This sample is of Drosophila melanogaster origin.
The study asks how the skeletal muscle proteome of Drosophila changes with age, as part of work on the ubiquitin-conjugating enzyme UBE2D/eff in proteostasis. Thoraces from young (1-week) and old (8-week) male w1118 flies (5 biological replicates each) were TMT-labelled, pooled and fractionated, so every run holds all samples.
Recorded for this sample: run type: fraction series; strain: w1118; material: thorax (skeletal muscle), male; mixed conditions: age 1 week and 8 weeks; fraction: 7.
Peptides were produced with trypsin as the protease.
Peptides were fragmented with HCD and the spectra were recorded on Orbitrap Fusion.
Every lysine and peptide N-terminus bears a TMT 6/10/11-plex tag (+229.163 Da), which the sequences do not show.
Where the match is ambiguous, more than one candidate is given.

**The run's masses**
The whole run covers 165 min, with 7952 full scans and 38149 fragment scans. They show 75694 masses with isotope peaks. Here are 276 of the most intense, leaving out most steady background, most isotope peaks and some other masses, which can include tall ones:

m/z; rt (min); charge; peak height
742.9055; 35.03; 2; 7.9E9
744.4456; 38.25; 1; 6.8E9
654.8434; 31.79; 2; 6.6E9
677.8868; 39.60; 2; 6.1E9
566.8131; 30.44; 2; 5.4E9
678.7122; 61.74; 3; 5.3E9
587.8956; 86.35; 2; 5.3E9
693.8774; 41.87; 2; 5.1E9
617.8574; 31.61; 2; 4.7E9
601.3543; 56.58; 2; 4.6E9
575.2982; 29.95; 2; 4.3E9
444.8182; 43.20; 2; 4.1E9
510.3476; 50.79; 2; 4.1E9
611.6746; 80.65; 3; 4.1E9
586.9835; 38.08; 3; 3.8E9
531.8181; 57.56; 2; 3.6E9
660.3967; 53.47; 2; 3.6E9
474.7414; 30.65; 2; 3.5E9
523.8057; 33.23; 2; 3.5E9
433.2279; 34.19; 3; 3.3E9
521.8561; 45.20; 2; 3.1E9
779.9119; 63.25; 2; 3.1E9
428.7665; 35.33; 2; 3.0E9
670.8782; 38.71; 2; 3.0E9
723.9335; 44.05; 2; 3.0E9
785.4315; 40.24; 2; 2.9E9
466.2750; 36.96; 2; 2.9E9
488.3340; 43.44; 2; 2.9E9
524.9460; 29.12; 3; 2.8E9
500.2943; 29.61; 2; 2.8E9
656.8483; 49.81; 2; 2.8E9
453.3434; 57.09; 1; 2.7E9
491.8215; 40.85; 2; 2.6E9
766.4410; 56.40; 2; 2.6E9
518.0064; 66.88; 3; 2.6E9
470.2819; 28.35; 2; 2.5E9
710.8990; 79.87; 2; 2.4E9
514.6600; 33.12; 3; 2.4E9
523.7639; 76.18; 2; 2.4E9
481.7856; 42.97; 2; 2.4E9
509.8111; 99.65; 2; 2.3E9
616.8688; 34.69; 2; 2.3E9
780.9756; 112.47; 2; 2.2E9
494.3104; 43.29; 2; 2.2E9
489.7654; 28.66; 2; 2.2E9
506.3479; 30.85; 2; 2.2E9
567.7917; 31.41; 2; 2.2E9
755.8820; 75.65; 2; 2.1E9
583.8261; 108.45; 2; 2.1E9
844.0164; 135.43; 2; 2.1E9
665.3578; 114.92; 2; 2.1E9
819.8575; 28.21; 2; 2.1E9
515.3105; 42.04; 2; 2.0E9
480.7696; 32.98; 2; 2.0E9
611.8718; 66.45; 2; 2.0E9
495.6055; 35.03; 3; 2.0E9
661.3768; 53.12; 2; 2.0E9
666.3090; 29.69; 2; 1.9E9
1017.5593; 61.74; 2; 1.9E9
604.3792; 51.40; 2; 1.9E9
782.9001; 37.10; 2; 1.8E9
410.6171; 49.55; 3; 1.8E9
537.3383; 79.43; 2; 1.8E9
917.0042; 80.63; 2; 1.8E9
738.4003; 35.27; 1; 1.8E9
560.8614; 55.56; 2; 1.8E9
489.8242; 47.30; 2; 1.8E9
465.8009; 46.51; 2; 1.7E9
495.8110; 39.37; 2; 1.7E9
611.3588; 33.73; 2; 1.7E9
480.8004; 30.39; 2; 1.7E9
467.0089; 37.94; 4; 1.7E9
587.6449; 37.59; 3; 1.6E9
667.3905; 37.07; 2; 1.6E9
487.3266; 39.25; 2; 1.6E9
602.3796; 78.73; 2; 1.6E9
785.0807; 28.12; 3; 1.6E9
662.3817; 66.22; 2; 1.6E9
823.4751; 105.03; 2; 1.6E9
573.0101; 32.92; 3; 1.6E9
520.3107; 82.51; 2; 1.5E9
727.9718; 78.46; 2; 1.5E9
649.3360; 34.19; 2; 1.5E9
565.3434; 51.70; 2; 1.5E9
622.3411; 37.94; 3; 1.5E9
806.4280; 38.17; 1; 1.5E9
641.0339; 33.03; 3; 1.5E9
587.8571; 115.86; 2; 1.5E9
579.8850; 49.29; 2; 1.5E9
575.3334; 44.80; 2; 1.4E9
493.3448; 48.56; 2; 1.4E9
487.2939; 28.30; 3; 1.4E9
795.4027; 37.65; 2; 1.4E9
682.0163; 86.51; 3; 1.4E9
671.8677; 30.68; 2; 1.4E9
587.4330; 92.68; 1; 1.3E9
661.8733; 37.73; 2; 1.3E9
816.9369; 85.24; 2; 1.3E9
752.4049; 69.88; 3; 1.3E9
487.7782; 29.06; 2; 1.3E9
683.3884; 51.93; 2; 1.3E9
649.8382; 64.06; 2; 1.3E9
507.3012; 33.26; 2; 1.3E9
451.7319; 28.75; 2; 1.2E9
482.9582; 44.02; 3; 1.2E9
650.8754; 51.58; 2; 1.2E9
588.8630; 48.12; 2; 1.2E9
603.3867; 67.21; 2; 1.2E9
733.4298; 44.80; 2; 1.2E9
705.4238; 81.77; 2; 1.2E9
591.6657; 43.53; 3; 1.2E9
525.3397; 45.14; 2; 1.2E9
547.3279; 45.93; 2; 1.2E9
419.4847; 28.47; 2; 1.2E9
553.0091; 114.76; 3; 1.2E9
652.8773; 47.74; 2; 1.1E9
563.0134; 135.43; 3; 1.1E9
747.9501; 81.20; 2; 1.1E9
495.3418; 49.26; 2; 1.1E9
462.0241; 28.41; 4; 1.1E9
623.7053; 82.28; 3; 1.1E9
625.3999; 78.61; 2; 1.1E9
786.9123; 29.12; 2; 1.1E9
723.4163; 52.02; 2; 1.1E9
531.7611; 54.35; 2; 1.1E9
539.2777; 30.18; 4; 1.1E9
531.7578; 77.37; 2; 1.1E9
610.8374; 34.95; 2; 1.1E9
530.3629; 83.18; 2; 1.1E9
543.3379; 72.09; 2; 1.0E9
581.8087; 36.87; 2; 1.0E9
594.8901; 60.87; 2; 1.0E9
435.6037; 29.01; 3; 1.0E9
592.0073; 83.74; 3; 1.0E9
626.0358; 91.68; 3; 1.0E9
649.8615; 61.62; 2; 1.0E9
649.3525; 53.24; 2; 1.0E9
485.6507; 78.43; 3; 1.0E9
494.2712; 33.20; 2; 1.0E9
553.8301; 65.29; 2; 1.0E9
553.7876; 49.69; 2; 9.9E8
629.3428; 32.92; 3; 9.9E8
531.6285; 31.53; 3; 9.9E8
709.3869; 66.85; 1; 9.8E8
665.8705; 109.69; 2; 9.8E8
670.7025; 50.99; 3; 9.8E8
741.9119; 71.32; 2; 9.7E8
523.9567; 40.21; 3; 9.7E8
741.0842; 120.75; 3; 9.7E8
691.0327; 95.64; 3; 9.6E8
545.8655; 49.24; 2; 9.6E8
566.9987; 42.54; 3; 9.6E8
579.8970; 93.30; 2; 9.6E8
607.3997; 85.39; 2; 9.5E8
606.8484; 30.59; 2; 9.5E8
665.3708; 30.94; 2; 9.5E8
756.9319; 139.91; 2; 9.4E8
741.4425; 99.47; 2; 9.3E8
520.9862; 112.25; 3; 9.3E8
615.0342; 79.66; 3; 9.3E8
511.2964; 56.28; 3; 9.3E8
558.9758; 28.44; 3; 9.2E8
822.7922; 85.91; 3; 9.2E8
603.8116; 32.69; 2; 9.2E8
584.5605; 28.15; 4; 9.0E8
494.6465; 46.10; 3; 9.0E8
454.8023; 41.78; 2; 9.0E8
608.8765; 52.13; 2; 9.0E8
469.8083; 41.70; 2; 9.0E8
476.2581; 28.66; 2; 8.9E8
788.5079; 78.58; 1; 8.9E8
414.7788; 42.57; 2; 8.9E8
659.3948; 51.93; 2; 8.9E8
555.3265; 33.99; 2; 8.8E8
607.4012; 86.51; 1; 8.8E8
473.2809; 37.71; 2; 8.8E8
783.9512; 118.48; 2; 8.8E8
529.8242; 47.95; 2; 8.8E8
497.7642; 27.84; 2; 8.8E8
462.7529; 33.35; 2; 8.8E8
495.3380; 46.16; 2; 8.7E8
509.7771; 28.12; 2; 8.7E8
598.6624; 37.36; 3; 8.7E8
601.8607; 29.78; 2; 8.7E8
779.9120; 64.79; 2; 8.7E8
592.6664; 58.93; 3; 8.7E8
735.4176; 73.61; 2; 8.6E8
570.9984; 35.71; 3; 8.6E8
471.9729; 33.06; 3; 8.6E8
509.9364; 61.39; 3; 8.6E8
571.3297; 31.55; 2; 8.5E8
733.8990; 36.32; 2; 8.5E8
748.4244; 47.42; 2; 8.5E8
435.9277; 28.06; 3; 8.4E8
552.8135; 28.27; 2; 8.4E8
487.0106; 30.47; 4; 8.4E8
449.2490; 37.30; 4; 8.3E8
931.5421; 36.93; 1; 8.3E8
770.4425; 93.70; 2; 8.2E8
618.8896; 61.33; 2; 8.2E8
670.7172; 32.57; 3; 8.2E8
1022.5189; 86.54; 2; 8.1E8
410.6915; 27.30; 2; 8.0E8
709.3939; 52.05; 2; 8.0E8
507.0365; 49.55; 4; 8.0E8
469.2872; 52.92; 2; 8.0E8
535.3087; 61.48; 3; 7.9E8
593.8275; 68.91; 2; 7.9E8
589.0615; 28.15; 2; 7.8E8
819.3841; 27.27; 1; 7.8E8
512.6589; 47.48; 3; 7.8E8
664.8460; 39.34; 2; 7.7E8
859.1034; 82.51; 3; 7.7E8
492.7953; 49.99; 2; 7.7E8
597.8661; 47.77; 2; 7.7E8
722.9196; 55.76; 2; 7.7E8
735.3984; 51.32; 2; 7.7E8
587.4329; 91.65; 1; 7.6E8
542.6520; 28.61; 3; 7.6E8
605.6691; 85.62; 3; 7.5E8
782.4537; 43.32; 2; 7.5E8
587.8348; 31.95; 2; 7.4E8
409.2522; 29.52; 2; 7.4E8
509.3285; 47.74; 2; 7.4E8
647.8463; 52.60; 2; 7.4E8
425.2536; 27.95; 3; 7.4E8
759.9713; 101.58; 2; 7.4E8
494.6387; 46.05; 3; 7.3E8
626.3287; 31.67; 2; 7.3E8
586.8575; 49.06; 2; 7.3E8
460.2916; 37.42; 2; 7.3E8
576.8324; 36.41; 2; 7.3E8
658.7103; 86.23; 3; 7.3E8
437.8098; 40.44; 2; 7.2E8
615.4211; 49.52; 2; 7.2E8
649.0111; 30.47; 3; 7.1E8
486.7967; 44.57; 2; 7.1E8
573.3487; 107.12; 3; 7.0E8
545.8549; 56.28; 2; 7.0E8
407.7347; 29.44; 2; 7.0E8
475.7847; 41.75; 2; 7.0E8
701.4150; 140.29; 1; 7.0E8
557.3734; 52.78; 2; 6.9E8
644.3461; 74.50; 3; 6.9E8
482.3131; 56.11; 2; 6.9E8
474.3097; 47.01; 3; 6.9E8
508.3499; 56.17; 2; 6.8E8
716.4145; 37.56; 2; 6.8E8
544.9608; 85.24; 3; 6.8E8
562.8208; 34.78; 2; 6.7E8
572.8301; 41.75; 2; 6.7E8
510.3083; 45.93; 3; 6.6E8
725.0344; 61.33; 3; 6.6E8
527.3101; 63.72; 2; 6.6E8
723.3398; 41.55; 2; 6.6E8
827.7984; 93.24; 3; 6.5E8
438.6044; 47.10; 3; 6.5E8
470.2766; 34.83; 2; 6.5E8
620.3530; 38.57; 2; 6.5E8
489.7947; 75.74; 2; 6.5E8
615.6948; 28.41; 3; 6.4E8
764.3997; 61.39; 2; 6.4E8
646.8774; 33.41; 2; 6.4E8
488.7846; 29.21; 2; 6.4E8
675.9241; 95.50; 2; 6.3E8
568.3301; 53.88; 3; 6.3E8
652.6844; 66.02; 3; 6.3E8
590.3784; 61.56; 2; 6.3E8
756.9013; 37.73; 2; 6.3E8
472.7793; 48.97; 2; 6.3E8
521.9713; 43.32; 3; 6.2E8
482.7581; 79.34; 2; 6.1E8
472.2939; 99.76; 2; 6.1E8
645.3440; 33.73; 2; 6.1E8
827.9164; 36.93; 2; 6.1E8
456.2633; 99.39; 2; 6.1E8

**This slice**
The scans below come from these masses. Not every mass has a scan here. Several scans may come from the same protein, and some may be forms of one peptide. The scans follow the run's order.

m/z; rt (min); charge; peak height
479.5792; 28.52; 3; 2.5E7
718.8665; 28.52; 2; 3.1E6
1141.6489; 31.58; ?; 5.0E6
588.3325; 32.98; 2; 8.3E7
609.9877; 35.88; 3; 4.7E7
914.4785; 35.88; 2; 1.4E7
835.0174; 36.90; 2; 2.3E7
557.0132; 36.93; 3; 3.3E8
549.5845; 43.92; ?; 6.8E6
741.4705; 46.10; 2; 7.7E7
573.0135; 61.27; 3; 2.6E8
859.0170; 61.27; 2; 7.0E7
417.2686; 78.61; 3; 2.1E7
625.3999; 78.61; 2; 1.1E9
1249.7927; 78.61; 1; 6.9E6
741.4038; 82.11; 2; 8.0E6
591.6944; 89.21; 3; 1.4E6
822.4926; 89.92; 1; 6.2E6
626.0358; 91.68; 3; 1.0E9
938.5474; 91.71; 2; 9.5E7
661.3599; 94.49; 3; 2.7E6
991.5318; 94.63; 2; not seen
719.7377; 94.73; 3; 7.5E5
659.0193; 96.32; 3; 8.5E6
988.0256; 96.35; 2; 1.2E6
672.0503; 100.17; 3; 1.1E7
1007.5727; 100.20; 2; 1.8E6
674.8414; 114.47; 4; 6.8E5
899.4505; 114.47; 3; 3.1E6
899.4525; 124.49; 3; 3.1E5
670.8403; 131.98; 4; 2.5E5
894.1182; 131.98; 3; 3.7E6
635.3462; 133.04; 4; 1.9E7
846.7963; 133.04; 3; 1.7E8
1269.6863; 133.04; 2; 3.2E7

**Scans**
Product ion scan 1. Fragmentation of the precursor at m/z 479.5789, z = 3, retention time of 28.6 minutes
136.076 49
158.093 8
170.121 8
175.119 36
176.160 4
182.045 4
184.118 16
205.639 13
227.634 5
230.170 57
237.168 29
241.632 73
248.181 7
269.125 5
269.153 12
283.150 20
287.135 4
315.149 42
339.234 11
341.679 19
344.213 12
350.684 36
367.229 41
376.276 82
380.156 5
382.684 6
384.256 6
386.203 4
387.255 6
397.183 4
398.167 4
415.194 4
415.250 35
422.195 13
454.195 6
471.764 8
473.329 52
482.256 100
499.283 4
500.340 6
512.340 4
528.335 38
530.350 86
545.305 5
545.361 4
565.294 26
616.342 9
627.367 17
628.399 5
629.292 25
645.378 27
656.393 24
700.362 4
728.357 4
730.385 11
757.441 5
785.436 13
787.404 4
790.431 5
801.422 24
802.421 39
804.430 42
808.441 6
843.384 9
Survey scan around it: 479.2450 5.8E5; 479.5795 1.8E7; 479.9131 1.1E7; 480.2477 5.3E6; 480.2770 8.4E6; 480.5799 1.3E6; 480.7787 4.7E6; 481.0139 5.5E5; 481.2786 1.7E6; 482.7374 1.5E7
Possible peptides: {"HDM[Oxidation]YDGPK": "99%"}
Explained peaks: 482.256 (b2); 530.350 (y3); 376.276 (y1); 241.632 (b2^2); 230.170 (intact tag); 473.329 (y2); 136.076 (imm(Y)); 315.149 (b3^2); 367.229 (b1); 237.168 (y2^2); 645.378 (y4); 565.294 (b3-CH4SO); 629.292 (b3); 627.367 (y4-H2O); 184.118 (b1^2); 339.234 (a1); 843.384 (b5-CH4SO); 454.195 (b5^2); 808.441 (y5); 790.431 (y5-H2O); 512.340 (y3-H2O); 728.357 (b4-CH4SO)

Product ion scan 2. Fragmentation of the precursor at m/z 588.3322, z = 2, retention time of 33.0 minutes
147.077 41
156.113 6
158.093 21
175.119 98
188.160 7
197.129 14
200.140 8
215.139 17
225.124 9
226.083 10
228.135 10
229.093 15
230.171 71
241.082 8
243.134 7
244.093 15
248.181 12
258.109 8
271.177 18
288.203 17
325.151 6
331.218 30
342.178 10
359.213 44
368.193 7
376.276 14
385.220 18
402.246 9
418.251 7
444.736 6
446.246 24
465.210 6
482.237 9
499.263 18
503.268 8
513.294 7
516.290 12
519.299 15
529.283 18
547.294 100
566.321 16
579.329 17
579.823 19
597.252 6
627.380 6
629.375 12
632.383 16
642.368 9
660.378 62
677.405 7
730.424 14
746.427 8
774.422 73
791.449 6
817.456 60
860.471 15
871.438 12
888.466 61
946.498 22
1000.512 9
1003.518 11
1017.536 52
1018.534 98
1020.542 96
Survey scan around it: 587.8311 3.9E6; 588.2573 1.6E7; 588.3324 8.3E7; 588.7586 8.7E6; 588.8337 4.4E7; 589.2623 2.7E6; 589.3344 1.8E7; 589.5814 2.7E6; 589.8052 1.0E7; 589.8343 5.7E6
Possible peptides: {"ESTINNLR": "99%"}
Explained peaks: 547.294 (b3); 175.119 (y1); 774.422 (b5); 230.171 (intact tag); 660.378 (b4); 888.466 (b6); 817.456 (y7); 359.213 (b1); 331.218 (a1); 446.246 (b2); 158.093 (y1-NH3); 579.823 (precursor-NH3^2); 529.283 (b3-H2O); 385.220 (y3-NH3); 499.263 (y4-NH3); 271.177 (y2-NH3); 579.329 (precursor-H2O^2); 215.139 (int(TI)); 288.203 (y2); 632.383 (a4); 519.299 (a3); 860.471 (a6); 229.093 (int(NN)); 197.129 (int(TI-H2O)); 730.424 (y6); 629.375 (y5); 516.290 (y4); 871.438 (b6-NH3); 228.135 (int(IN)); 342.178 (int(INN)); 402.246 (y3); 642.368 (b4-H2O); 200.140 (int(IN-CO)); 746.427 (a5); 418.251 (a2)

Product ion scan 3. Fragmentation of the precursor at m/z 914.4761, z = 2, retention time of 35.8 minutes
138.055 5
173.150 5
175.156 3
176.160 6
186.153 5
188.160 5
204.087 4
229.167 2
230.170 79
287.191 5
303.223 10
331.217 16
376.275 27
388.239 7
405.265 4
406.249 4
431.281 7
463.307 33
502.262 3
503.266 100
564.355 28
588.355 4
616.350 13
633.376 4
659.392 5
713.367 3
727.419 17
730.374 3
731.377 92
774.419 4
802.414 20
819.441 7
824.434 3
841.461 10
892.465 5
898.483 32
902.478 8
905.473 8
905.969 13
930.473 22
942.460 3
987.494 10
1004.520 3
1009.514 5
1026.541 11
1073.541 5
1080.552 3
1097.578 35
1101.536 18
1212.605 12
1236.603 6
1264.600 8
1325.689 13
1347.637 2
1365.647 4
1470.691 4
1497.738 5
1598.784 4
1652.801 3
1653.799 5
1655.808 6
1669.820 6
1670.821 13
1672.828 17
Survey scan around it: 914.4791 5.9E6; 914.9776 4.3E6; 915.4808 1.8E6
Possible peptides: {"TGDIDAQGNYTSK": "99%"}
Explained peaks: 503.266 (b3); 731.377 (b5); 230.170 (intact tag); 1097.578 (y8); 463.307 (y2); 898.483 (y6); 564.355 (y3); 376.275 (y1); 930.473 (b7); 802.414 (b6); 1101.536 (b9); 727.419 (y4); 331.217 (b1); 616.350 (b4); 905.969 (precursor-NH3^2); 1325.689 (y10); 1212.605 (y9); 1026.541 (y7); 303.223 (a1); 841.461 (y5); 987.494 (b8); 1264.600 (b10); 902.478 (a7); 905.473 (precursor-H2O^2); 388.239 (b2); 1236.603 (a10); 1009.514 (y7-NH3); 1497.738 (y12); 1073.541 (a9); 588.355 (a4); 774.419 (a6); 1365.647 (b11); 713.367 (b5-H2O); 824.434 (y5-NH3); 1080.552 (y8-NH3); 1347.637 (b11-H2O)

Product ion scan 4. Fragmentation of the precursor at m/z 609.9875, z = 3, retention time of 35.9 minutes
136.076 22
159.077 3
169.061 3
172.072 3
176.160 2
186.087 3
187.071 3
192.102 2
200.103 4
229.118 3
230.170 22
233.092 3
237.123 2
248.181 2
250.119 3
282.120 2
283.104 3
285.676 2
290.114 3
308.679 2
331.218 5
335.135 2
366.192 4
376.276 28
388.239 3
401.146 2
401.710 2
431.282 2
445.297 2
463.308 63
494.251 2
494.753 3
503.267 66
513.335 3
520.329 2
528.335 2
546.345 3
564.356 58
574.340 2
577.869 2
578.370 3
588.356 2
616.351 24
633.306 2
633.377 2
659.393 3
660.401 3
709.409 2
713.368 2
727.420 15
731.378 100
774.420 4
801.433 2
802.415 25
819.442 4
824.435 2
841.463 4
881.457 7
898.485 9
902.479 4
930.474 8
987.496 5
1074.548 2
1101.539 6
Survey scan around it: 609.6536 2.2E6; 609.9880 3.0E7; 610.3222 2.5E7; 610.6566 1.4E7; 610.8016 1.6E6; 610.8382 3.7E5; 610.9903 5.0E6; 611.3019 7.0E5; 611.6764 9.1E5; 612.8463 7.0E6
The same neutral mass as scan 3, in a different charge state and at about the same time. The peaks in common include that scan's b8, b9, y1, y2, y3, y4, y5 and y6.
Possible peptides: {"TGDIDAQGNYTSK": "99%"}
Explained peaks: 731.378 (b5); 503.267 (b3); 463.308 (y2); 564.356 (y3); 376.276 (y1); 802.415 (b6); 616.351 (b4); 230.170 (intact tag); 136.076 (imm(Y)); 727.420 (y4); 898.485 (y6); 930.474 (b7); 881.457 (y6-NH3); 1101.539 (b9); 987.496 (b8); 331.218 (b1); 841.463 (y5); 200.103 (int(AQ)); 774.420 (a6); 902.479 (a7); 172.072 (int(GN)); 186.087 (int(QG)); 187.071 (int(DA)); 546.345 (y3-H2O); 159.077 (int(DA-CO)); 229.118 (int(DI)); 388.239 (b2); 709.409 (y4-H2O); 588.356 (a4); 713.368 (b5-H2O); 824.435 (y5-NH3); 445.297 (y2-H2O); 335.135 (int(GNY))

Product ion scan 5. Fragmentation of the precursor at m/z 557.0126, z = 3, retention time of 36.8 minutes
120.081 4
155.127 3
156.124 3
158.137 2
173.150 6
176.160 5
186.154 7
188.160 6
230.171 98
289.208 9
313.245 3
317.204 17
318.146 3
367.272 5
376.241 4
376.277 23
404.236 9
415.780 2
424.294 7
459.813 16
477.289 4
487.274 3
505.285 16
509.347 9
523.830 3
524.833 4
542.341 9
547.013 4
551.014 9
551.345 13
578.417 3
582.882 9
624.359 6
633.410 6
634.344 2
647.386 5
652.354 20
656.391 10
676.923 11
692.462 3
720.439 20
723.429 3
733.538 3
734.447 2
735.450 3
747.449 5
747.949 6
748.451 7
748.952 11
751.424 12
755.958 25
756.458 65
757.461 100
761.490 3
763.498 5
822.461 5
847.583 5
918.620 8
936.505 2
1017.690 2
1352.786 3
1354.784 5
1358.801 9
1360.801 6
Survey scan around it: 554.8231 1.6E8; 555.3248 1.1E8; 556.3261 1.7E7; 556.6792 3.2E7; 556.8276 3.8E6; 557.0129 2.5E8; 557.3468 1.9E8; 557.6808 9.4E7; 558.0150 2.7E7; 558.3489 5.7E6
Possible peptides: {"SSTFVANKK": "99%"}
Explained peaks: 230.171 (intact tag); 376.277 (y1); 652.354 (b4); 317.204 (b1); 505.285 (b3); 459.813 (y4^2); 551.345 (precursor-NH3^3); 751.424 (b5); 676.923 (y8^2); 289.208 (a1); 404.236 (b2); 582.882 (y6^2); 509.347 (y5^2); 551.014 (precursor-H2O^3); 918.620 (y4); 424.294 (y3^2); 633.410 (y7^2); 624.359 (a4); 647.386 (b8^2); 822.461 (b6); 367.272 (y2^2); 847.583 (y3); 376.241 (a2); 477.289 (a3); 120.081 (imm(F)); 487.274 (b3-H2O); 723.429 (a5); 733.538 (y2); 634.344 (b4-H2O); 936.505 (b7); 1017.690 (y5); 415.780 (y3-NH3^2)

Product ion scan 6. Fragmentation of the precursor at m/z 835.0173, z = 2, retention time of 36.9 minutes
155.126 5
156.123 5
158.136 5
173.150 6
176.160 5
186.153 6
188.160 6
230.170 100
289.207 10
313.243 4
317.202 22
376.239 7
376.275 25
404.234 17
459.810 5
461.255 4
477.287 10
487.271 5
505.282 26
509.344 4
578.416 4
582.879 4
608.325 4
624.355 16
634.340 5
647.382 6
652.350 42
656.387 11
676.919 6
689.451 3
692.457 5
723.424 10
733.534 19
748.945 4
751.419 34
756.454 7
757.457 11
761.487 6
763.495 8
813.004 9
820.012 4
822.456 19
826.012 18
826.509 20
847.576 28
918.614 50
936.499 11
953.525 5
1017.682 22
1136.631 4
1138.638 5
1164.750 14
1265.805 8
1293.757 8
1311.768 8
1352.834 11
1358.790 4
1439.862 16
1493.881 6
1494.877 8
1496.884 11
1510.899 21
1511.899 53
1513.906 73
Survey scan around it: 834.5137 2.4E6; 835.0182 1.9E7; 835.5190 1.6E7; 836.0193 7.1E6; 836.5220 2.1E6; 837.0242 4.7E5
Same neutral mass as scan 5, in a different charge state and at about the same time. The peaks in common include that scan's y2, y3, y4, y4^2, y5, y5^2, y6^2 and y8^2.
Possible peptides: {"SSTFVANKK": "99%"}
Explained peaks: 230.170 (intact tag); 918.614 (y4); 652.350 (b4); 751.419 (b5); 847.576 (y3); 505.282 (b3); 376.275 (y1); 317.202 (b1); 1017.682 (y5); 826.509 (precursor-NH3^2); 733.534 (y2); 822.456 (b6); 826.012 (precursor-H2O^2); 404.234 (b2); 624.355 (a4); 1164.750 (y6); 1352.834 (y8); 936.499 (b7); 723.424 (a5); 289.207 (a1); 477.287 (a3); 1265.805 (y7); 1293.757 (b8); 376.239 (a2); 676.919 (y8^2); 647.382 (b8^2); 634.340 (b4-H2O); 459.810 (y4^2); 487.271 (b3-H2O); 509.344 (y5^2); 582.879 (y6^2)

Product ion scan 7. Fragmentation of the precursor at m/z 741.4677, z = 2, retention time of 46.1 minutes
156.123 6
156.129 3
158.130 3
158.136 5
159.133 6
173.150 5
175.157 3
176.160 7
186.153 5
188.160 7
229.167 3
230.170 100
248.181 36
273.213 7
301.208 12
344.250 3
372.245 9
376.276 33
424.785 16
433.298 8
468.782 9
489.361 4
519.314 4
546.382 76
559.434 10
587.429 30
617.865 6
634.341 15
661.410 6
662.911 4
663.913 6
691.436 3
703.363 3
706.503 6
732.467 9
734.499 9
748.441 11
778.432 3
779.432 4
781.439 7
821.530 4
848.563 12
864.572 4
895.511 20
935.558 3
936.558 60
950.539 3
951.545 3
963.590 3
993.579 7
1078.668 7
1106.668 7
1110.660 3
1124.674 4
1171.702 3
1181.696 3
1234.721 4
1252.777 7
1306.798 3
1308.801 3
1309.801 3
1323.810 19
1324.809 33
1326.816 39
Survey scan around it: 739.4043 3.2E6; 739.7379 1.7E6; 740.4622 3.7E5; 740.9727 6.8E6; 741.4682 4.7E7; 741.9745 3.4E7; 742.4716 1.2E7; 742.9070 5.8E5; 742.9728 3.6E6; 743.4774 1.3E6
Possible peptides: {"KFSDGLK": "99%"}
Explained peaks: 230.170 (intact tag); 546.382 (y3); 936.558 (b4); 376.276 (y1); 587.429 (b1); 895.511 (y6); 748.441 (y5); 559.434 (a1); 732.467 (precursor-H2O^2); 734.499 (b2); 468.782 (b4^2); 1078.668 (a6); 1106.668 (b6); 993.579 (b5); 661.410 (y4); 706.503 (a2); 821.530 (b3); 489.361 (y2)

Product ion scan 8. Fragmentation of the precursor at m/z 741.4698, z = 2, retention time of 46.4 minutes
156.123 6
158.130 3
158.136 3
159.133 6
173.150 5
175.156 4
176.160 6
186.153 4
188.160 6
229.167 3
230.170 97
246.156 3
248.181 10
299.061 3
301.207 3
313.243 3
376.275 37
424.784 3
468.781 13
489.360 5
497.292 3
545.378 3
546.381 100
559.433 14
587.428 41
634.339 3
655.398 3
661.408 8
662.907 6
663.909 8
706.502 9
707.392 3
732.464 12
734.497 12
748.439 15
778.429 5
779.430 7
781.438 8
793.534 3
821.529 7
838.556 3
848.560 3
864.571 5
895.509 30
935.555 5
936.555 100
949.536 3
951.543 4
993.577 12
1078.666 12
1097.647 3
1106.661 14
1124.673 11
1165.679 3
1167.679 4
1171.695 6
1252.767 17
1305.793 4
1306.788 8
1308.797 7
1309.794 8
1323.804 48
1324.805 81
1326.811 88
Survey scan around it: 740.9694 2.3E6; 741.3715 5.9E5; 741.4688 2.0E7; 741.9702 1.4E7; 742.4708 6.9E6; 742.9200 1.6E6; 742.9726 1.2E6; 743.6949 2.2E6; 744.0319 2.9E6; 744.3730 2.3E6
Same precursor as scan 7 and at about the same time. Shared peaks include scan 7's b5, b6, y1, y2, y3, y4, y5 and y6.
Possible peptides: {"KFSDGLK": "99%"}
Explained peaks: 936.555 (b4); 546.381 (y3); 230.170 (intact tag); 587.428 (b1); 376.275 (y1); 895.509 (y6); 748.439 (y5); 559.433 (a1); 1106.661 (b6); 468.781 (b4^2); 734.497 (b2); 993.577 (b5); 732.464 (precursor-H2O^2); 1078.666 (a6); 706.502 (a2); 661.408 (y4); 821.529 (b3); 489.360 (y2); 793.534 (a3); 497.292 (b5^2)

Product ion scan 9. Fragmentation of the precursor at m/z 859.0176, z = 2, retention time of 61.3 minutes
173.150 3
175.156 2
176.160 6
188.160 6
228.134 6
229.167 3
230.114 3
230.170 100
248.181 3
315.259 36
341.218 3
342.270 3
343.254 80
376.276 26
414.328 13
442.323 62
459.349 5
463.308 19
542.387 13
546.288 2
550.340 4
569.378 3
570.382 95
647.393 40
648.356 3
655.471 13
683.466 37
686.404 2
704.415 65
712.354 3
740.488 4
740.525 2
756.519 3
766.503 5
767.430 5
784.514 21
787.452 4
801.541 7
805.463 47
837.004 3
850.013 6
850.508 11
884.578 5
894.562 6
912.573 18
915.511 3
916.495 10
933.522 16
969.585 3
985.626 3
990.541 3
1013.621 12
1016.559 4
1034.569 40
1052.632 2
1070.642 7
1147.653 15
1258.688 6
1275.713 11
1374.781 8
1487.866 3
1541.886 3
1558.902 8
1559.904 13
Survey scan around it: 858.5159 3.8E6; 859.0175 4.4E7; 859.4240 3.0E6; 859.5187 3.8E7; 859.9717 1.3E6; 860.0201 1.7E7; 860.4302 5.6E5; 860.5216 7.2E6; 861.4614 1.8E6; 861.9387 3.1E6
Possible peptides: {"LVQITQTGPSSK": "99%"}
Explained peaks: 230.170 (intact tag); 570.382 (b3); 343.254 (b1); 704.415 (y5); 442.323 (b2); 805.463 (y6); 647.393 (y4); 1034.569 (y8); 683.466 (b4); 315.259 (a1); 376.276 (y1); 784.514 (b5); 463.308 (y2); 912.573 (b6); 933.522 (y7); 1147.653 (y9); 414.328 (a2); 542.387 (a3); 655.471 (a4); 1013.621 (b7); 850.508 (precursor-NH3^2); 1275.713 (y10); 916.495 (y7-NH3); 1374.781 (y11); 1070.642 (b8); 228.134 (int(VQ)); 894.562 (b6-H2O); 850.013 (precursor-H2O^2); 1258.688 (y10-NH3); 884.578 (a6); 766.503 (b5-H2O); 1016.559 (y8-H2O); 787.452 (y6-H2O); 550.340 (y3); 915.511 (y7-H2O); 230.114 (int(TQ)); 341.218 (int(VQI)); 756.519 (a5); 985.626 (a7); 1052.632 (b8-H2O); 686.404 (y5-H2O)

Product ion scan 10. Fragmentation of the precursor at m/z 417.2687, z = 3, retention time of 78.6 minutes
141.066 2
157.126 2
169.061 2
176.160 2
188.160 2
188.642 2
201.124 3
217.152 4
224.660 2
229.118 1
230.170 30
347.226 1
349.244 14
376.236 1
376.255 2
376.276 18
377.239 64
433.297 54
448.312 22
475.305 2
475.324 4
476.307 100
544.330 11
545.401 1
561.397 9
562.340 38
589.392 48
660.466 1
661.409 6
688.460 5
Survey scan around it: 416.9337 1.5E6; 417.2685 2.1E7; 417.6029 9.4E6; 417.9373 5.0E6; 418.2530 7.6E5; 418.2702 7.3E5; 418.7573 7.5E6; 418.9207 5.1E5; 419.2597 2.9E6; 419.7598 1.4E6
Possible peptides: {"FVIVEGK": "99%"}
Explained peaks: 476.307 (b2); 377.239 (b1); 433.297 (y2); 589.392 (b3); 562.340 (y3); 230.170 (intact tag); 448.312 (a2); 376.276 (y1); 349.244 (a1); 544.330 (y3-H2O); 561.397 (a3); 661.409 (y4); 688.460 (b4); 217.152 (y2^2); 201.124 (int(VE-CO)); 188.642 (y1^2); 229.118 (int(VE)); 660.466 (a4)

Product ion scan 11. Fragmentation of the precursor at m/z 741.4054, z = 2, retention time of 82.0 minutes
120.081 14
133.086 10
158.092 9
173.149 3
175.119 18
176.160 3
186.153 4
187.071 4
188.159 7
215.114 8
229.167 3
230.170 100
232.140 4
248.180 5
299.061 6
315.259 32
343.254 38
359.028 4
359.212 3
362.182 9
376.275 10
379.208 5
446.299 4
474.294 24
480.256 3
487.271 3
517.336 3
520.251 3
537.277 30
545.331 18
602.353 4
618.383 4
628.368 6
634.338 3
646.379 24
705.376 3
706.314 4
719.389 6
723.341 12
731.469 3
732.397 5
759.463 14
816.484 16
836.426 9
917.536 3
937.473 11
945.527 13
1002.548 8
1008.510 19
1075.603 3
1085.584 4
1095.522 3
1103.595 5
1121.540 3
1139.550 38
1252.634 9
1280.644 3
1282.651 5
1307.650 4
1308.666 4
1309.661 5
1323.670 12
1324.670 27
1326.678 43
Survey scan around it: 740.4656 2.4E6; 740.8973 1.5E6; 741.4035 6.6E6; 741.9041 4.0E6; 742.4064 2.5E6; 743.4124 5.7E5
Possible peptides: {"IMATLGEGTFGR": "99%"}
Explained peaks: 230.170 (intact tag); 1139.550 (y11); 343.254 (b1); 315.259 (a1); 537.277 (y5); 646.379 (b4); 474.294 (b2); 1008.510 (y10); 545.331 (b3); 175.119 (y1); 816.484 (b6); 759.463 (b5); 120.081 (imm(F)); 945.527 (b7); 723.341 (y7); 937.473 (y9); 836.426 (y8); 158.092 (y1-NH3); 215.114 (y2-NH3); 1002.548 (b8); 628.368 (b4-H2O); 379.208 (y3); 1103.595 (b9); 732.397 (precursor-H2O^2); 618.383 (a4); 446.299 (a2); 232.140 (y2); 706.314 (y7-NH3); 1085.584 (b9-H2O); 187.071 (int(GE)); 520.251 (y5-NH3); 917.536 (a7); 517.336 (a3); 1121.540 (y11-H2O); 1075.603 (a9); 480.256 (y4); 731.469 (a5)

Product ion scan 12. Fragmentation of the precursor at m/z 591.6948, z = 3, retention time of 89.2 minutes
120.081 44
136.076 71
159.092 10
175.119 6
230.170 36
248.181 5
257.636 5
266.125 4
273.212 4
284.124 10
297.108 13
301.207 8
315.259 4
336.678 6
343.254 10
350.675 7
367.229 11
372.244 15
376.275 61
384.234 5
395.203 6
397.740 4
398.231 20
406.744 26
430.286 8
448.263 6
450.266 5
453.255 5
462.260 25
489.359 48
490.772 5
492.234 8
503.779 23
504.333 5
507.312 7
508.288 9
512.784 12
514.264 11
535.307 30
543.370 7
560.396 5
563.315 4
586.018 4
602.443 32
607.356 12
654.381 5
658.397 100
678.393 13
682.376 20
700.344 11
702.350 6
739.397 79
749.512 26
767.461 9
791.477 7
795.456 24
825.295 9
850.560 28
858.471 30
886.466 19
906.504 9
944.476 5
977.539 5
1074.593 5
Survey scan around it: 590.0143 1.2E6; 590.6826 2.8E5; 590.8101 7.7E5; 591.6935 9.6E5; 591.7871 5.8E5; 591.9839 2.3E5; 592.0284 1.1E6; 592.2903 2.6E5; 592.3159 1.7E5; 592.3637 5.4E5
Possible peptides: {"ISLDHQTFLIK": "99%"}
Explained peaks: 658.397 (b4); 376.275 (y1); 489.359 (y2); 120.081 (imm(F)); 230.170 (intact tag); 602.443 (y3); 850.560 (y5); 749.512 (y4); 462.260 (b6^2); 795.456 (b5); 503.779 (b7-H2O^2); 398.231 (b5^2); 512.784 (b7^2); 343.254 (b1); 767.461 (a5); 430.286 (b2); 543.370 (b3); 453.255 (b6-H2O^2); 315.259 (a1); 586.018 (precursor-NH3^3); 266.125 (int(HQ))

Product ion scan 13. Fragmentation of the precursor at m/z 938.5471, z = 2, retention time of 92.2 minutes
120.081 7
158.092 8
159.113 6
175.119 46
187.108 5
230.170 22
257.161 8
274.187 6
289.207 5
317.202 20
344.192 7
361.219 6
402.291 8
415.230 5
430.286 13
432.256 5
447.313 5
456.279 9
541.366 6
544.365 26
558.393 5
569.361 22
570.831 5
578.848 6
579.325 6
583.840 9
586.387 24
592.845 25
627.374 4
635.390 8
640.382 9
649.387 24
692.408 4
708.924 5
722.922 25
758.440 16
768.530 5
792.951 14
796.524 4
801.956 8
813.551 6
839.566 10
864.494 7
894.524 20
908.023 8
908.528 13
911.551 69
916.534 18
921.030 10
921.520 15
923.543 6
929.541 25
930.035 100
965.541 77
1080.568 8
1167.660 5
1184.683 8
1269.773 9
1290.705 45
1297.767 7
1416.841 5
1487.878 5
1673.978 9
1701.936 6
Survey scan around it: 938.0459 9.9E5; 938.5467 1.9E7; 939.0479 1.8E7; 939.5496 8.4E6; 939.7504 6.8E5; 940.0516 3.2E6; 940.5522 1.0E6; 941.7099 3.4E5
Possible peptides: {"SIRPLDTATIFASVR": "99%"}
Explained peaks: 930.035 (precursor-NH3^2); 965.541 (y9); 911.551 (b6); 175.119 (y1); 1290.705 (y12); 929.541 (precursor-H2O^2); 592.845 (b9^2); 722.922 (b11^2); 649.387 (b10^2); 586.387 (b3); 569.361 (b3-NH3); 230.170 (intact tag); 894.524 (b6-NH3); 317.202 (b1); 758.440 (b12^2); 792.951 (b13-H2O^2); 430.286 (b2); 1269.773 (a10); 583.840 (b9-H2O^2); 640.382 (b10-H2O^2); 801.956 (b13^2); 1184.683 (b9); 158.092 (y1-NH3); 257.161 (y2-NH3); 1080.568 (y10); 402.291 (a2); 120.081 (imm(F)); 344.192 (y3-NH3); 1297.767 (b10); 864.494 (y8); 579.325 (y5); 159.113 (int(SV-CO)); 274.187 (y2); 361.219 (y3); 187.108 (int(SV)); 768.530 (a5); 432.256 (y4); 1167.660 (b9-NH3); 415.230 (y4-NH3); 558.393 (a3); 289.207 (a1); 796.524 (b5); 692.408 (y6)

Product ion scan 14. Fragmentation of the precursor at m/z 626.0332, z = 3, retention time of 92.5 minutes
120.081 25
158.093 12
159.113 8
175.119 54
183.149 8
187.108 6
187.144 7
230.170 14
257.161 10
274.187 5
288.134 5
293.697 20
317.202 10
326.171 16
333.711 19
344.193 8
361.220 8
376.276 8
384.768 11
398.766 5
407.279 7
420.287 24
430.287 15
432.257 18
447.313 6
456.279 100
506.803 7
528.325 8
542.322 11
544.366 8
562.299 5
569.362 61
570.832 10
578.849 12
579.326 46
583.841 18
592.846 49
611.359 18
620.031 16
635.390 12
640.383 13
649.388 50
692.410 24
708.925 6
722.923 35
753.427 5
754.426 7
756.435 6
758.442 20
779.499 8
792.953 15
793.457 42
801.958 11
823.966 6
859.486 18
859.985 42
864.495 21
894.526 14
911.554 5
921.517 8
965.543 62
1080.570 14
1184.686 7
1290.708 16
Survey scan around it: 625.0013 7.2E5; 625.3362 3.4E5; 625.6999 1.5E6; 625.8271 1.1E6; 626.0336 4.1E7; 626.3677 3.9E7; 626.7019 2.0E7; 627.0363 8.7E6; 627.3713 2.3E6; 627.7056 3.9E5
The same neutral mass as scan 13, in a different charge state and at about the same time. Recurring here: scan 13's y3, y4, y5, y6, y8, y9, y10 and y12.
Possible peptides: {"SIRPLDTATIFASVR": "99%"}
Explained peaks: 456.279 (b6^2); 965.543 (y9); 569.362 (b3-NH3); 175.119 (y1); 649.388 (b10^2); 592.846 (b9^2); 579.326 (y5); 793.457 (y7); 722.923 (b11^2); 120.081 (imm(F)); 692.410 (y6); 864.495 (y8); 758.442 (b12^2); 293.697 (b3^2); 333.711 (b4-NH3^2); 583.841 (b9-H2O^2); 432.257 (y4); 1290.708 (y12); 326.171 (int(PLD)); 620.031 (precursor-H2O^3); 792.953 (b13-H2O^2); 430.287 (b2); 894.526 (b6-NH3); 1080.570 (y10); 230.170 (intact tag); 640.383 (b10-H2O^2); 158.093 (y1-NH3); 542.322 (b8^2); 801.958 (b13^2); 257.161 (y2-NH3); 317.202 (b1); 344.193 (y3-NH3); 159.113 (int(SV-CO)); 779.499 (b5-NH3); 361.220 (y3); 1184.686 (b9); 506.803 (b7^2); 187.108 (int(SV)); 274.187 (y2); 562.299 (y5-NH3); 911.554 (b6); 398.766 (b5^2)

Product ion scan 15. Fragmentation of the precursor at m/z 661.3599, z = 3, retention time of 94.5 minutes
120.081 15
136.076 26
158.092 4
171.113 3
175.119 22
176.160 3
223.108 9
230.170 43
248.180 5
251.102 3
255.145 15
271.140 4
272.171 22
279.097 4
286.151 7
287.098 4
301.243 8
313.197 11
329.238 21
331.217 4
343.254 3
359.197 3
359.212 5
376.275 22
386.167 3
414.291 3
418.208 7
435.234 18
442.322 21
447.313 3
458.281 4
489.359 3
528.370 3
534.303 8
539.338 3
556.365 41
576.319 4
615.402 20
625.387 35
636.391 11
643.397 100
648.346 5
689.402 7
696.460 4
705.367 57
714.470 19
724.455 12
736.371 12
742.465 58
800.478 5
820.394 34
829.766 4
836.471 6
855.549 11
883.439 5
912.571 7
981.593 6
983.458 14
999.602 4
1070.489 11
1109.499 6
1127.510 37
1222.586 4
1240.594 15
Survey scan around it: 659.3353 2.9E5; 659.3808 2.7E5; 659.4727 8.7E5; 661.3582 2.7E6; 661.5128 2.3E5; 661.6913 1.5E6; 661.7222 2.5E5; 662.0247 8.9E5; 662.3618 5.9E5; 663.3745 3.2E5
Possible peptides: {"VLNSVLGSYDGNVYPR": "90%"}
Explained peaks: 643.397 (b4); 742.465 (b5); 705.367 (y6); 230.170 (intact tag); 556.365 (b3); 1127.510 (y10); 625.387 (b4-H2O); 820.394 (y7); 136.076 (imm(Y)); 272.171 (y2); 175.119 (y1); 442.322 (b2); 329.238 (b1); 615.402 (a4); 714.470 (a5); 435.234 (y3); 1240.594 (y11); 255.145 (y2-NH3); 983.458 (y8); 724.455 (b5-H2O); 855.549 (b6); 1070.489 (y9); 223.108 (int(SY-CO)); 301.243 (a1); 534.303 (y4); 418.208 (y3-NH3); 912.571 (b7); 981.593 (b8-H2O); 1109.499 (y10-H2O); 648.346 (y5); 279.097 (int(YD)); 287.098 (int(DGN)); 158.092 (y1-NH3); 271.140 (int(GNV)); 1222.586 (y11-H2O); 999.602 (b8); 539.338 (b3-NH3); 528.370 (a3); 251.102 (int(SY)); 386.167 (int(DGNV)); 171.113 (int(LG))

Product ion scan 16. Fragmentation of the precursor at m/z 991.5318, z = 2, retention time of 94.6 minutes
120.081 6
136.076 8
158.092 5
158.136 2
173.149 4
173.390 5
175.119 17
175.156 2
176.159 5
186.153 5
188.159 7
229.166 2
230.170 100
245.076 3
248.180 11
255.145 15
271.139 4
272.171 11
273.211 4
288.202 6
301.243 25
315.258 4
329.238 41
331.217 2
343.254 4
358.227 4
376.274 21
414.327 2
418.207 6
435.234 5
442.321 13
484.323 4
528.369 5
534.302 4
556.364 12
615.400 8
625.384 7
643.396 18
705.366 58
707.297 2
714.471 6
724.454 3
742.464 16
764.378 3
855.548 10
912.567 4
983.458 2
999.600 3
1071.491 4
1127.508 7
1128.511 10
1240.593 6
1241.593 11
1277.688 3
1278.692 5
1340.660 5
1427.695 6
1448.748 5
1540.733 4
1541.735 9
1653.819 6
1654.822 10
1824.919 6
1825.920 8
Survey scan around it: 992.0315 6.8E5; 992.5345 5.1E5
The same neutral mass as scan 15, at another charge and at about the same time. The peaks in common include that scan's y1, y2, y3, y4, y6, y8, y10 and y11.
Possible peptides: {"VLNSVLGSYDGNVYPR": "99%"}
Explained peaks: 230.170 (intact tag); 705.366 (y6); 329.238 (b1); 301.243 (a1); 643.396 (b4); 175.119 (y1); 742.464 (b5); 255.145 (y2-NH3); 442.321 (b2); 556.364 (b3); 272.171 (y2); 1654.822 (y15 iso1); 855.548 (b6); 1128.511 (y10 iso1); 136.076 (imm(Y)); 615.400 (a4); 1127.508 (y10); 625.384 (b4-H2O); 418.207 (y3-NH3); 714.471 (a5); 1653.819 (y15); 1240.593 (y11); 435.234 (y3); 1448.748 (b12); 158.092 (y1-NH3); 528.369 (a3); 1278.692 (b10 iso1); 1540.733 (y14); 912.567 (b7); 271.139 (int(GNV)); 534.302 (y4); 1277.688 (b10); 999.600 (b8); 724.454 (b5-H2O); 414.327 (a2); 983.458 (y8)

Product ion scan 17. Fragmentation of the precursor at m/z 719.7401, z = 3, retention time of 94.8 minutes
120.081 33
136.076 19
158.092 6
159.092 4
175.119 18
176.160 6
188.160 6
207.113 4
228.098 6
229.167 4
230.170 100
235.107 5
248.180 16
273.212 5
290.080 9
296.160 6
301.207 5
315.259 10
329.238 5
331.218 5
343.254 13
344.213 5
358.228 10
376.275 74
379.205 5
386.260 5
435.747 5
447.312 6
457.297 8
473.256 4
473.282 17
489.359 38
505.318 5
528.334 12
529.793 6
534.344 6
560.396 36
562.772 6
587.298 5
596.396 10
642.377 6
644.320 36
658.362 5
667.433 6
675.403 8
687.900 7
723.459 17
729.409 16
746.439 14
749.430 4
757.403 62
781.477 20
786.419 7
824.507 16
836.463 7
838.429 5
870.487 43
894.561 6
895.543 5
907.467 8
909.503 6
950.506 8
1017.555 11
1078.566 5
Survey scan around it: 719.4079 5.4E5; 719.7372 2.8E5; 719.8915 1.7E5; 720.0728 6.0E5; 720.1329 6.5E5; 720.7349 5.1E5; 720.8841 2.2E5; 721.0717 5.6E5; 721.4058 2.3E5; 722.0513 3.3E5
Possible peptides: {"NENGIIFSGTATYALK": "99%"}
Explained peaks: 230.170 (intact tag); 376.275 (y1); 757.403 (b5); 870.487 (b6); 489.359 (y2); 644.320 (b4); 560.396 (y3); 120.081 (imm(F)); 136.076 (imm(Y)); 723.459 (y4); 824.507 (y5); 729.409 (a5); 1017.555 (b7); 587.298 (b3); 235.107 (int(FS)); 895.543 (y6); 344.213 (b1); 207.113 (int(FS-CO)); 473.256 (b2)

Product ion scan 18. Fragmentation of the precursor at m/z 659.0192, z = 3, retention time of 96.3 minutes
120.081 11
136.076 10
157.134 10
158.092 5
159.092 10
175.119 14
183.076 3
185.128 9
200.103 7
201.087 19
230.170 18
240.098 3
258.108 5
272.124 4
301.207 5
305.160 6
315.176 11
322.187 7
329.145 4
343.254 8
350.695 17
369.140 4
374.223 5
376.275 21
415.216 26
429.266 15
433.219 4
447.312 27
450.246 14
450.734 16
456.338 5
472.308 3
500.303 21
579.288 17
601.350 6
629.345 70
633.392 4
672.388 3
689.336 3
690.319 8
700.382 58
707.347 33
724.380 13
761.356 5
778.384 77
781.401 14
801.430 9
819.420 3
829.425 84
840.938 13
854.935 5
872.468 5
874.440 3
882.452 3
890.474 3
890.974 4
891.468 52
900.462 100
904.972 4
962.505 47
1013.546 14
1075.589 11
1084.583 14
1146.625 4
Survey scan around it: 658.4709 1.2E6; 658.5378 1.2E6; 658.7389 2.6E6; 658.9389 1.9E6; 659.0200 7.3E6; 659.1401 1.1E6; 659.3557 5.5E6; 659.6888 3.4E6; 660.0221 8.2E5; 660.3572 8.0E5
Possible peptides: {"AQAEAEALAIAQEQFR": "99%"}
Explained peaks: 900.462 (b7); 829.425 (b6); 778.384 (y6); 629.345 (b4); 700.382 (b5); 891.468 (y7); 962.505 (y8); 707.347 (y5); 500.303 (b3); 201.087 (int(AE)); 230.170 (intact tag); 579.288 (y4); 429.266 (b2); 450.246 (y3); 1013.546 (b8); 175.119 (y1); 1084.583 (b9); 120.081 (imm(F)); 1075.589 (y9); 157.134 (int(AL-CO)); 185.128 (int(AL)); 801.430 (a6); 690.319 (y5-NH3); 322.187 (y2); 200.103 (int(QA)); 601.350 (a4); 305.160 (y2-NH3); 872.468 (a7); 258.108 (int(QE)); 301.207 (b1); 761.356 (y6-NH3); 158.092 (y1-NH3); 433.219 (y3-NH3); 1146.625 (y10); 329.145 (int(QAE)); 272.124 (int(AEA)); 882.452 (b7-H2O); 689.336 (y5-H2O); 672.388 (a5); 183.076 (int(AE-H2O)); 472.308 (a3); 874.440 (y7-NH3); 240.098 (int(QE-H2O))

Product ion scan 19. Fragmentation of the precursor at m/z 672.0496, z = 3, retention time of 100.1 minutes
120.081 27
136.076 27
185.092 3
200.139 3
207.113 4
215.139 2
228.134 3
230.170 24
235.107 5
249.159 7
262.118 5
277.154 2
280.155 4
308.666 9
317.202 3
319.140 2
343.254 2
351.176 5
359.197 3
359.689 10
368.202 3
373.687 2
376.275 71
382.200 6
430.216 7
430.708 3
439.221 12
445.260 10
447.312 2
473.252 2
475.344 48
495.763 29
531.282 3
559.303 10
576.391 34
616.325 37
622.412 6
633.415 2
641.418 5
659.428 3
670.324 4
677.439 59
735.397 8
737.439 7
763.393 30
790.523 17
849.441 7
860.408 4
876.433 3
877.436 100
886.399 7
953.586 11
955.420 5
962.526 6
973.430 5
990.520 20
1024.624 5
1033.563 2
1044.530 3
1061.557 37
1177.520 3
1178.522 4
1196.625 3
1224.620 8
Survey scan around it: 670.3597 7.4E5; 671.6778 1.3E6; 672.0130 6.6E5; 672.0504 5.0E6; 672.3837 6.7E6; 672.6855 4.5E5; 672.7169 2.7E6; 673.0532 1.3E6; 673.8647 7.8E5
Possible peptides: {"SQNGFNIAYITTVK": "99%"}
Explained peaks: 877.436 (b6); 376.275 (y1); 677.439 (y4); 475.344 (y2); 616.325 (b4); 1061.557 (b8); 576.391 (y3); 763.393 (b5); 136.076 (imm(Y)); 120.081 (imm(F)); 230.170 (intact tag); 990.520 (b7); 790.523 (y5); 953.586 (y6); 445.260 (b2); 559.303 (b3); 1224.620 (b9); 735.397 (a5); 249.159 (int(YI-CO)); 849.441 (a6); 962.526 (a7); 235.107 (int(AY)); 262.118 (int(FN)); 1024.624 (y7); 207.113 (int(AY-CO)); 860.408 (b6-NH3); 200.139 (int(NI-CO)); 1044.530 (b8-NH3); 1196.625 (a9); 659.428 (y4-H2O); 228.134 (int(NI)); 317.202 (b1); 1033.563 (a8); 277.154 (int(YI)); 215.139 (int(IT)); 319.140 (int(NGF))

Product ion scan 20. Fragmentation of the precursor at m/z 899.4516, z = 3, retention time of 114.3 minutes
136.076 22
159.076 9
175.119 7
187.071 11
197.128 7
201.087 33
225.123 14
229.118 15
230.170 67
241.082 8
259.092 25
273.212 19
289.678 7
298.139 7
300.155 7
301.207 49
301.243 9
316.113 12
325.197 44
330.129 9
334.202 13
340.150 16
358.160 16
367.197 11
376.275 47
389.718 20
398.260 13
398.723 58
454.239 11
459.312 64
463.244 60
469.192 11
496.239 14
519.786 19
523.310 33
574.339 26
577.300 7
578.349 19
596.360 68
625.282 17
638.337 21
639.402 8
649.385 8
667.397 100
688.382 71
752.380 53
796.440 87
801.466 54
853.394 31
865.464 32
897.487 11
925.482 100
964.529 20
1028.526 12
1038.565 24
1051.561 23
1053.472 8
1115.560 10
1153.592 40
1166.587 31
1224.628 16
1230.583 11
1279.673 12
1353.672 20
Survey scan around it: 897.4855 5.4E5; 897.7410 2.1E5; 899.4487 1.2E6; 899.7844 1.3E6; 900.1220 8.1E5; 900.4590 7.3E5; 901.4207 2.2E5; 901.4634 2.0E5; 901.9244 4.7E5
Possible peptides: {"APPTAEELDAELDSYINDM[Oxidation]K": "99%"}
Explained peaks: 667.397 (b5); 925.482 (b7); 796.440 (b6); 688.382 (y4-CH4SO); 596.360 (b4); 230.170 (intact tag); 459.312 (y2-CH4SO); 801.466 (y5-CH4SO); 752.380 (y4); 301.207 (b1); 376.275 (y1); 1153.592 (b9); 523.310 (y2); 201.087 (int(AE)); 865.464 (y5); 1166.587 (y8-CH4SO); 574.339 (y3-CH4SO); 259.092 (int(EE)); 1038.565 (b8); 1051.561 (y7-CH4SO); 136.076 (imm(Y)); 638.337 (y3); 1353.672 (b11); 964.529 (y6-CH4SO); 578.349 (b4-H2O); 273.212 (a1); 625.282 (int(PPTAEE)); 340.150 (int(ELD-H2O)); 358.160 (int(ELD)); 1224.628 (b10); 229.118 (int(LD)); 496.239 (int(PPTAE)); 398.260 (b2); 1279.673 (y9-CH4SO); 316.113 (int(DAE)); 1028.526 (y6); 1230.583 (y8); 897.487 (a7); 187.071 (int(DA)); 367.197 (int(PPTA)); 1115.560 (y7); 330.129 (int(AEE)); 159.076 (int(DA-CO)); 639.402 (a5); 241.082 (int(EE-H2O)); 649.385 (b5-H2O); 300.155 (int(LDA))

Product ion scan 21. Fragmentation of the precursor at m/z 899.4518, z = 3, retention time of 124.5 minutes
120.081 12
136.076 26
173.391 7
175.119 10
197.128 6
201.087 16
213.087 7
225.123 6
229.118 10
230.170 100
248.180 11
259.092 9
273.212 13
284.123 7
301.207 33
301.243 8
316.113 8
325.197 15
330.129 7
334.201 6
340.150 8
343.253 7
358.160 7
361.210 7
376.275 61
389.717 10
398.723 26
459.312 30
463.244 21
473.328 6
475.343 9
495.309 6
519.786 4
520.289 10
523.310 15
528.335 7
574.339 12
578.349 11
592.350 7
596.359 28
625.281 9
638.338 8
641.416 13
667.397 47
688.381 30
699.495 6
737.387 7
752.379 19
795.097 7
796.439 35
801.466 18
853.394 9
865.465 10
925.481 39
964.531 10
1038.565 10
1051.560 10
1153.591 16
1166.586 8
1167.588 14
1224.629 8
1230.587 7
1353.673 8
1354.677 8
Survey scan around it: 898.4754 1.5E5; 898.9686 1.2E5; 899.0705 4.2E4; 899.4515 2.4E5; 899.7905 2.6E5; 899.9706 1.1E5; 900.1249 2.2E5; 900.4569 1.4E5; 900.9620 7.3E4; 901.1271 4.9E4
The same precursor as scan 20, but 10 min later. Shared peaks include scan 20's b10, b11, y1, y2, y3, y4, y5 and y8.
Possible peptides: {"APPTAEELDAELDSYINDM[Oxidation]K": "99%"}
Explained peaks: 230.170 (intact tag); 376.275 (y1); 667.397 (b5); 925.481 (b7); 796.439 (b6); 301.207 (b1); 459.312 (y2-CH4SO); 688.381 (y4-CH4SO); 596.359 (b4); 136.076 (imm(Y)); 752.379 (y4); 801.466 (y5-CH4SO); 201.087 (int(AE)); 1153.591 (b9); 523.310 (y2); 273.212 (a1); 574.339 (y3-CH4SO); 578.349 (b4-H2O); 229.118 (int(LD)); 964.531 (y6-CH4SO); 865.465 (y5); 1051.560 (y7-CH4SO); 1038.565 (b8); 259.092 (int(EE)); 625.281 (int(PPTAEE)); 316.113 (int(DAE)); 1354.677 (b11 iso1); 1353.673 (b11); 638.338 (y3); 1166.586 (y8-CH4SO); 1224.629 (b10); 340.150 (int(ELD-H2O)); 1230.587 (y8); 330.129 (int(AEE)); 358.160 (int(ELD)); 495.309 (b3)

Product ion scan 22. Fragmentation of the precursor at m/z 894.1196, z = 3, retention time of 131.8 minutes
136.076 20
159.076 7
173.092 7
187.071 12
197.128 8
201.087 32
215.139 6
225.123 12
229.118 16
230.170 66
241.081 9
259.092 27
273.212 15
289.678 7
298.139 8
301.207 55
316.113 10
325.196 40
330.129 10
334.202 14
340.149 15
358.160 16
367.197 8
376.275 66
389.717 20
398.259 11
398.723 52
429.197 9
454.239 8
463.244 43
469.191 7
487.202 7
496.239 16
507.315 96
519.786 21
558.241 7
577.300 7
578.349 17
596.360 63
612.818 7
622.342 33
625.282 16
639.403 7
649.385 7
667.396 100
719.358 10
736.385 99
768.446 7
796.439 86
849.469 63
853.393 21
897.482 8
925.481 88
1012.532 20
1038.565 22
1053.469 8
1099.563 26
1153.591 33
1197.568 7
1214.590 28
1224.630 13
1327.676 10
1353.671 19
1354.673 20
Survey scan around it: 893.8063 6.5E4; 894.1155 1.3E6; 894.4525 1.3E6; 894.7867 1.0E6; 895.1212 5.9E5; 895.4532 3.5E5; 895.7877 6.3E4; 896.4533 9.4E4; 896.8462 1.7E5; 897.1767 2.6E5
Relative to scan 20, this peptide measures about 16.00 Da lighter. Recurring here: scan 20's b5, b6, b7, b8, b9, b10, b11 and y1. Shifted by that mass: scan 20's y2 to 507.315, y3 to 622.342, y4 to 736.385, y5 to 849.469, y6 to 1012.532.
Possible peptides: {"APPTAEELDAELDSYINDMK": "99%"}
Explained peaks: 667.396 (b5); 736.385 (y4); 507.315 (y2); 925.481 (b7); 796.439 (b6); 230.170 (intact tag); 376.275 (y1); 596.360 (b4); 849.469 (y5); 301.207 (b1); 1153.591 (b9); 622.342 (y3); 201.087 (int(AE)); 1214.590 (y8); 259.092 (int(EE)); 1099.563 (y7); 1038.565 (b8); 1012.532 (y6); 1354.673 (b11 iso1); 136.076 (imm(Y)); 1353.671 (b11); 578.349 (b4-H2O); 229.118 (int(LD)); 625.282 (int(PPTAEE)); 496.239 (int(PPTAE)); 358.160 (int(ELD)); 340.149 (int(ELD-H2O)); 273.212 (a1); 1224.630 (b10); 187.071 (int(DA)); 398.259 (b2); 316.113 (int(DAE)); 719.358 (y4-NH3); 330.129 (int(AEE)); 1327.676 (y9); 241.081 (int(EE-H2O)); 429.197 (int(ELDA)); 367.197 (int(PPTA)); 897.482 (a7); 649.385 (b5-H2O); 1197.568 (y8-NH3); 159.076 (int(DA-CO)); 768.446 (a6); 487.202 (int(EELD)); 639.403 (a5); 173.092 (int(TA))

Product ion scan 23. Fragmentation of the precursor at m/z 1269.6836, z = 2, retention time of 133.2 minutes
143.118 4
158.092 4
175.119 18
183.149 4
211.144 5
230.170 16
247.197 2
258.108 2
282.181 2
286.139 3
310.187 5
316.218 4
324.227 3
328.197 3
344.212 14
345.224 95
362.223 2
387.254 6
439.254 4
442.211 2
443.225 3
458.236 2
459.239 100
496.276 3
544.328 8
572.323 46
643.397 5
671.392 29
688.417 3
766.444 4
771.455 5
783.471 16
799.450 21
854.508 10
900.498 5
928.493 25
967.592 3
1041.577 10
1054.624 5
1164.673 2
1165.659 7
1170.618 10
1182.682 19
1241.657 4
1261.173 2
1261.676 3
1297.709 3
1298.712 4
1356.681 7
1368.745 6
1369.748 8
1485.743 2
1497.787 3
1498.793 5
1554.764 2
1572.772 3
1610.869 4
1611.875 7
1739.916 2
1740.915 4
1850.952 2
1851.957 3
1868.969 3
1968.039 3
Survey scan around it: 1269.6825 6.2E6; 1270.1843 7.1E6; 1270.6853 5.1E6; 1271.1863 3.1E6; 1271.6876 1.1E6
Possible peptides: {"NDIVQELEADQSIAPIIDGIR": "99%"}
Explained peaks: 459.239 (b2); 345.224 (y3); 572.323 (b3); 671.392 (b4); 928.493 (b6); 799.450 (b5); 1182.682 (y11); 175.119 (y1); 783.471 (y7); 230.170 (intact tag); 344.212 (b1); 1041.577 (b7); 1170.618 (b8); 854.508 (y8); 544.328 (a3); 1369.748 (y13 iso1); 1356.681 (b10); 1165.659 (y11-NH3); 1611.875 (y15 iso1); 1368.745 (y13); 643.397 (a4); 900.498 (a6); 1498.793 (y14 iso1); 211.144 (int(PI)); 1054.624 (y10); 771.455 (a5); 439.254 (int(PIID)); 1610.869 (y15); 766.444 (y7-NH3); 1298.712 (y12 iso1); 1740.915 (y16 iso1); 1241.657 (b9); 316.218 (a1); 183.149 (int(PI-CO)); 158.092 (y1-NH3); 1261.676 (precursor-NH3^2 iso1); 1297.709 (y12); 328.197 (y3-NH3); 1497.787 (y14); 443.225 (y4-NH3); 1851.957 (y17-NH3 iso1); 967.592 (y9); 496.276 (int(PIIDG)); 324.227 (int(PII)); 286.139 (int(IDG)); 1164.673 (y11-H2O); 1739.916 (y16); 258.108 (int(QE)); 1850.952 (y17-NH3); 442.211 (b2-NH3); 282.181 (int(IAP)); 1261.173 (precursor-NH3^2)

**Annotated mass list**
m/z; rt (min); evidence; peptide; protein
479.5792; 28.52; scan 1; HDM[Oxidation]YDGPK; Ref1
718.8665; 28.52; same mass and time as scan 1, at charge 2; HDM[Oxidation]YDGPK; Ref1
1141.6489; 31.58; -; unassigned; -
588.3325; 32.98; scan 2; ESTINNLR; Uncharacterized protein, isoform C (E1JGL8)
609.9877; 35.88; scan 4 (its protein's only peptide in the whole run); TGDIDAQGNYTSK; Acox3 (rests on one peptide)
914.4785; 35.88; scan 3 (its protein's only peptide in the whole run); TGDIDAQGNYTSK; Acox3 (rests on one peptide)
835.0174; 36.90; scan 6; SSTFVANKK; apolpp
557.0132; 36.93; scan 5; SSTFVANKK; apolpp
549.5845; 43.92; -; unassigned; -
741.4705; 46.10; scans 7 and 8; KFSDGLK; apolpp
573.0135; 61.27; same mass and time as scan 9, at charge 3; LVQITQTGPSSK; l(2)efl
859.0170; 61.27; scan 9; LVQITQTGPSSK; l(2)efl
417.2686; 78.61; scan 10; FVIVEGK; l(2)efl
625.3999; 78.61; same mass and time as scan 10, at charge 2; FVIVEGK; l(2)efl
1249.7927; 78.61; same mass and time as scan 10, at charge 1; FVIVEGK; l(2)efl
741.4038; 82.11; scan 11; IMATLGEGTFGR; Doa (or a close relative)
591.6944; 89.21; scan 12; ISLDHQTFLIK; apolpp
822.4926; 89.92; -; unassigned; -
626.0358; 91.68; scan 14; SIRPLDTATIFASVR; Pdhb
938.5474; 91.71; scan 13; SIRPLDTATIFASVR; Pdhb
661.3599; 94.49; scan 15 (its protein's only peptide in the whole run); VLNSVLGSYDGNVYPR; Acox57D-d (rests on one peptide)
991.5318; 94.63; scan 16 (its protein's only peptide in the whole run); VLNSVLGSYDGNVYPR; Acox57D-d (rests on one peptide)
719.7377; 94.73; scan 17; NENGIIFSGTATYALK; apolpp
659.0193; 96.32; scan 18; AQAEAEALAIAQEQFR; Doa (or a close relative)
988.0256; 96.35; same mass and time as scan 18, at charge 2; AQAEAEALAIAQEQFR; Doa (or a close relative)
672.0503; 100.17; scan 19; SQNGFNIAYITTVK; apolpp
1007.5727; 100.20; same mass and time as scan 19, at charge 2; SQNGFNIAYITTVK; apolpp
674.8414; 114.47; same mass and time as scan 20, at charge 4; APPTAEELDAELDSYINDM[Oxidation]K; Ref1
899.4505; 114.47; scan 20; APPTAEELDAELDSYINDM[Oxidation]K; Ref1
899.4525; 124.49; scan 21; APPTAEELDAELDSYINDM[Oxidation]K; Ref1
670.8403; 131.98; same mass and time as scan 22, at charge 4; APPTAEELDAELDSYINDMK; Ref1
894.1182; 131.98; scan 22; APPTAEELDAELDSYINDMK; Ref1
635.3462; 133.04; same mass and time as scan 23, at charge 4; NDIVQELEADQSIAPIIDGIR; apolpp
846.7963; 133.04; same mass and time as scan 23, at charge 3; NDIVQELEADQSIAPIIDGIR; apolpp
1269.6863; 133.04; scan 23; NDIVQELEADQSIAPIIDGIR; apolpp

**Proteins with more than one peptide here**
- Scans 1, 20, 21 and 22: 2 peptides of LD24793p (Ref1, Q9V3E7). These scans cover residues 91-98 and 246-265 of its 266 residues.
- Scans 5, 6, 7, 8, 12, 17, 19 and 23: 6 peptides of Apolipophorins (apolpp, Q9V496). These scans cover residues 446-452, 1160-1170, 1960-1975, 2253-2266, 2479-2499 and 3339-3347 of its 3351 residues.
- Scans 9 and 10: 2 peptides of Protein lethal(2)essential for life (l(2)efl, P82147). These scans cover residues 101-107 and 164-175 of its 187 residues.
- Scans 11 and 18: 2 peptides of Isoform P of Serine/threonine-protein kinase Doa (Doa, P49762-4). These scans cover residues 65-80 and 1694-1705 of its 2045 residues. Each could also come from a close relative.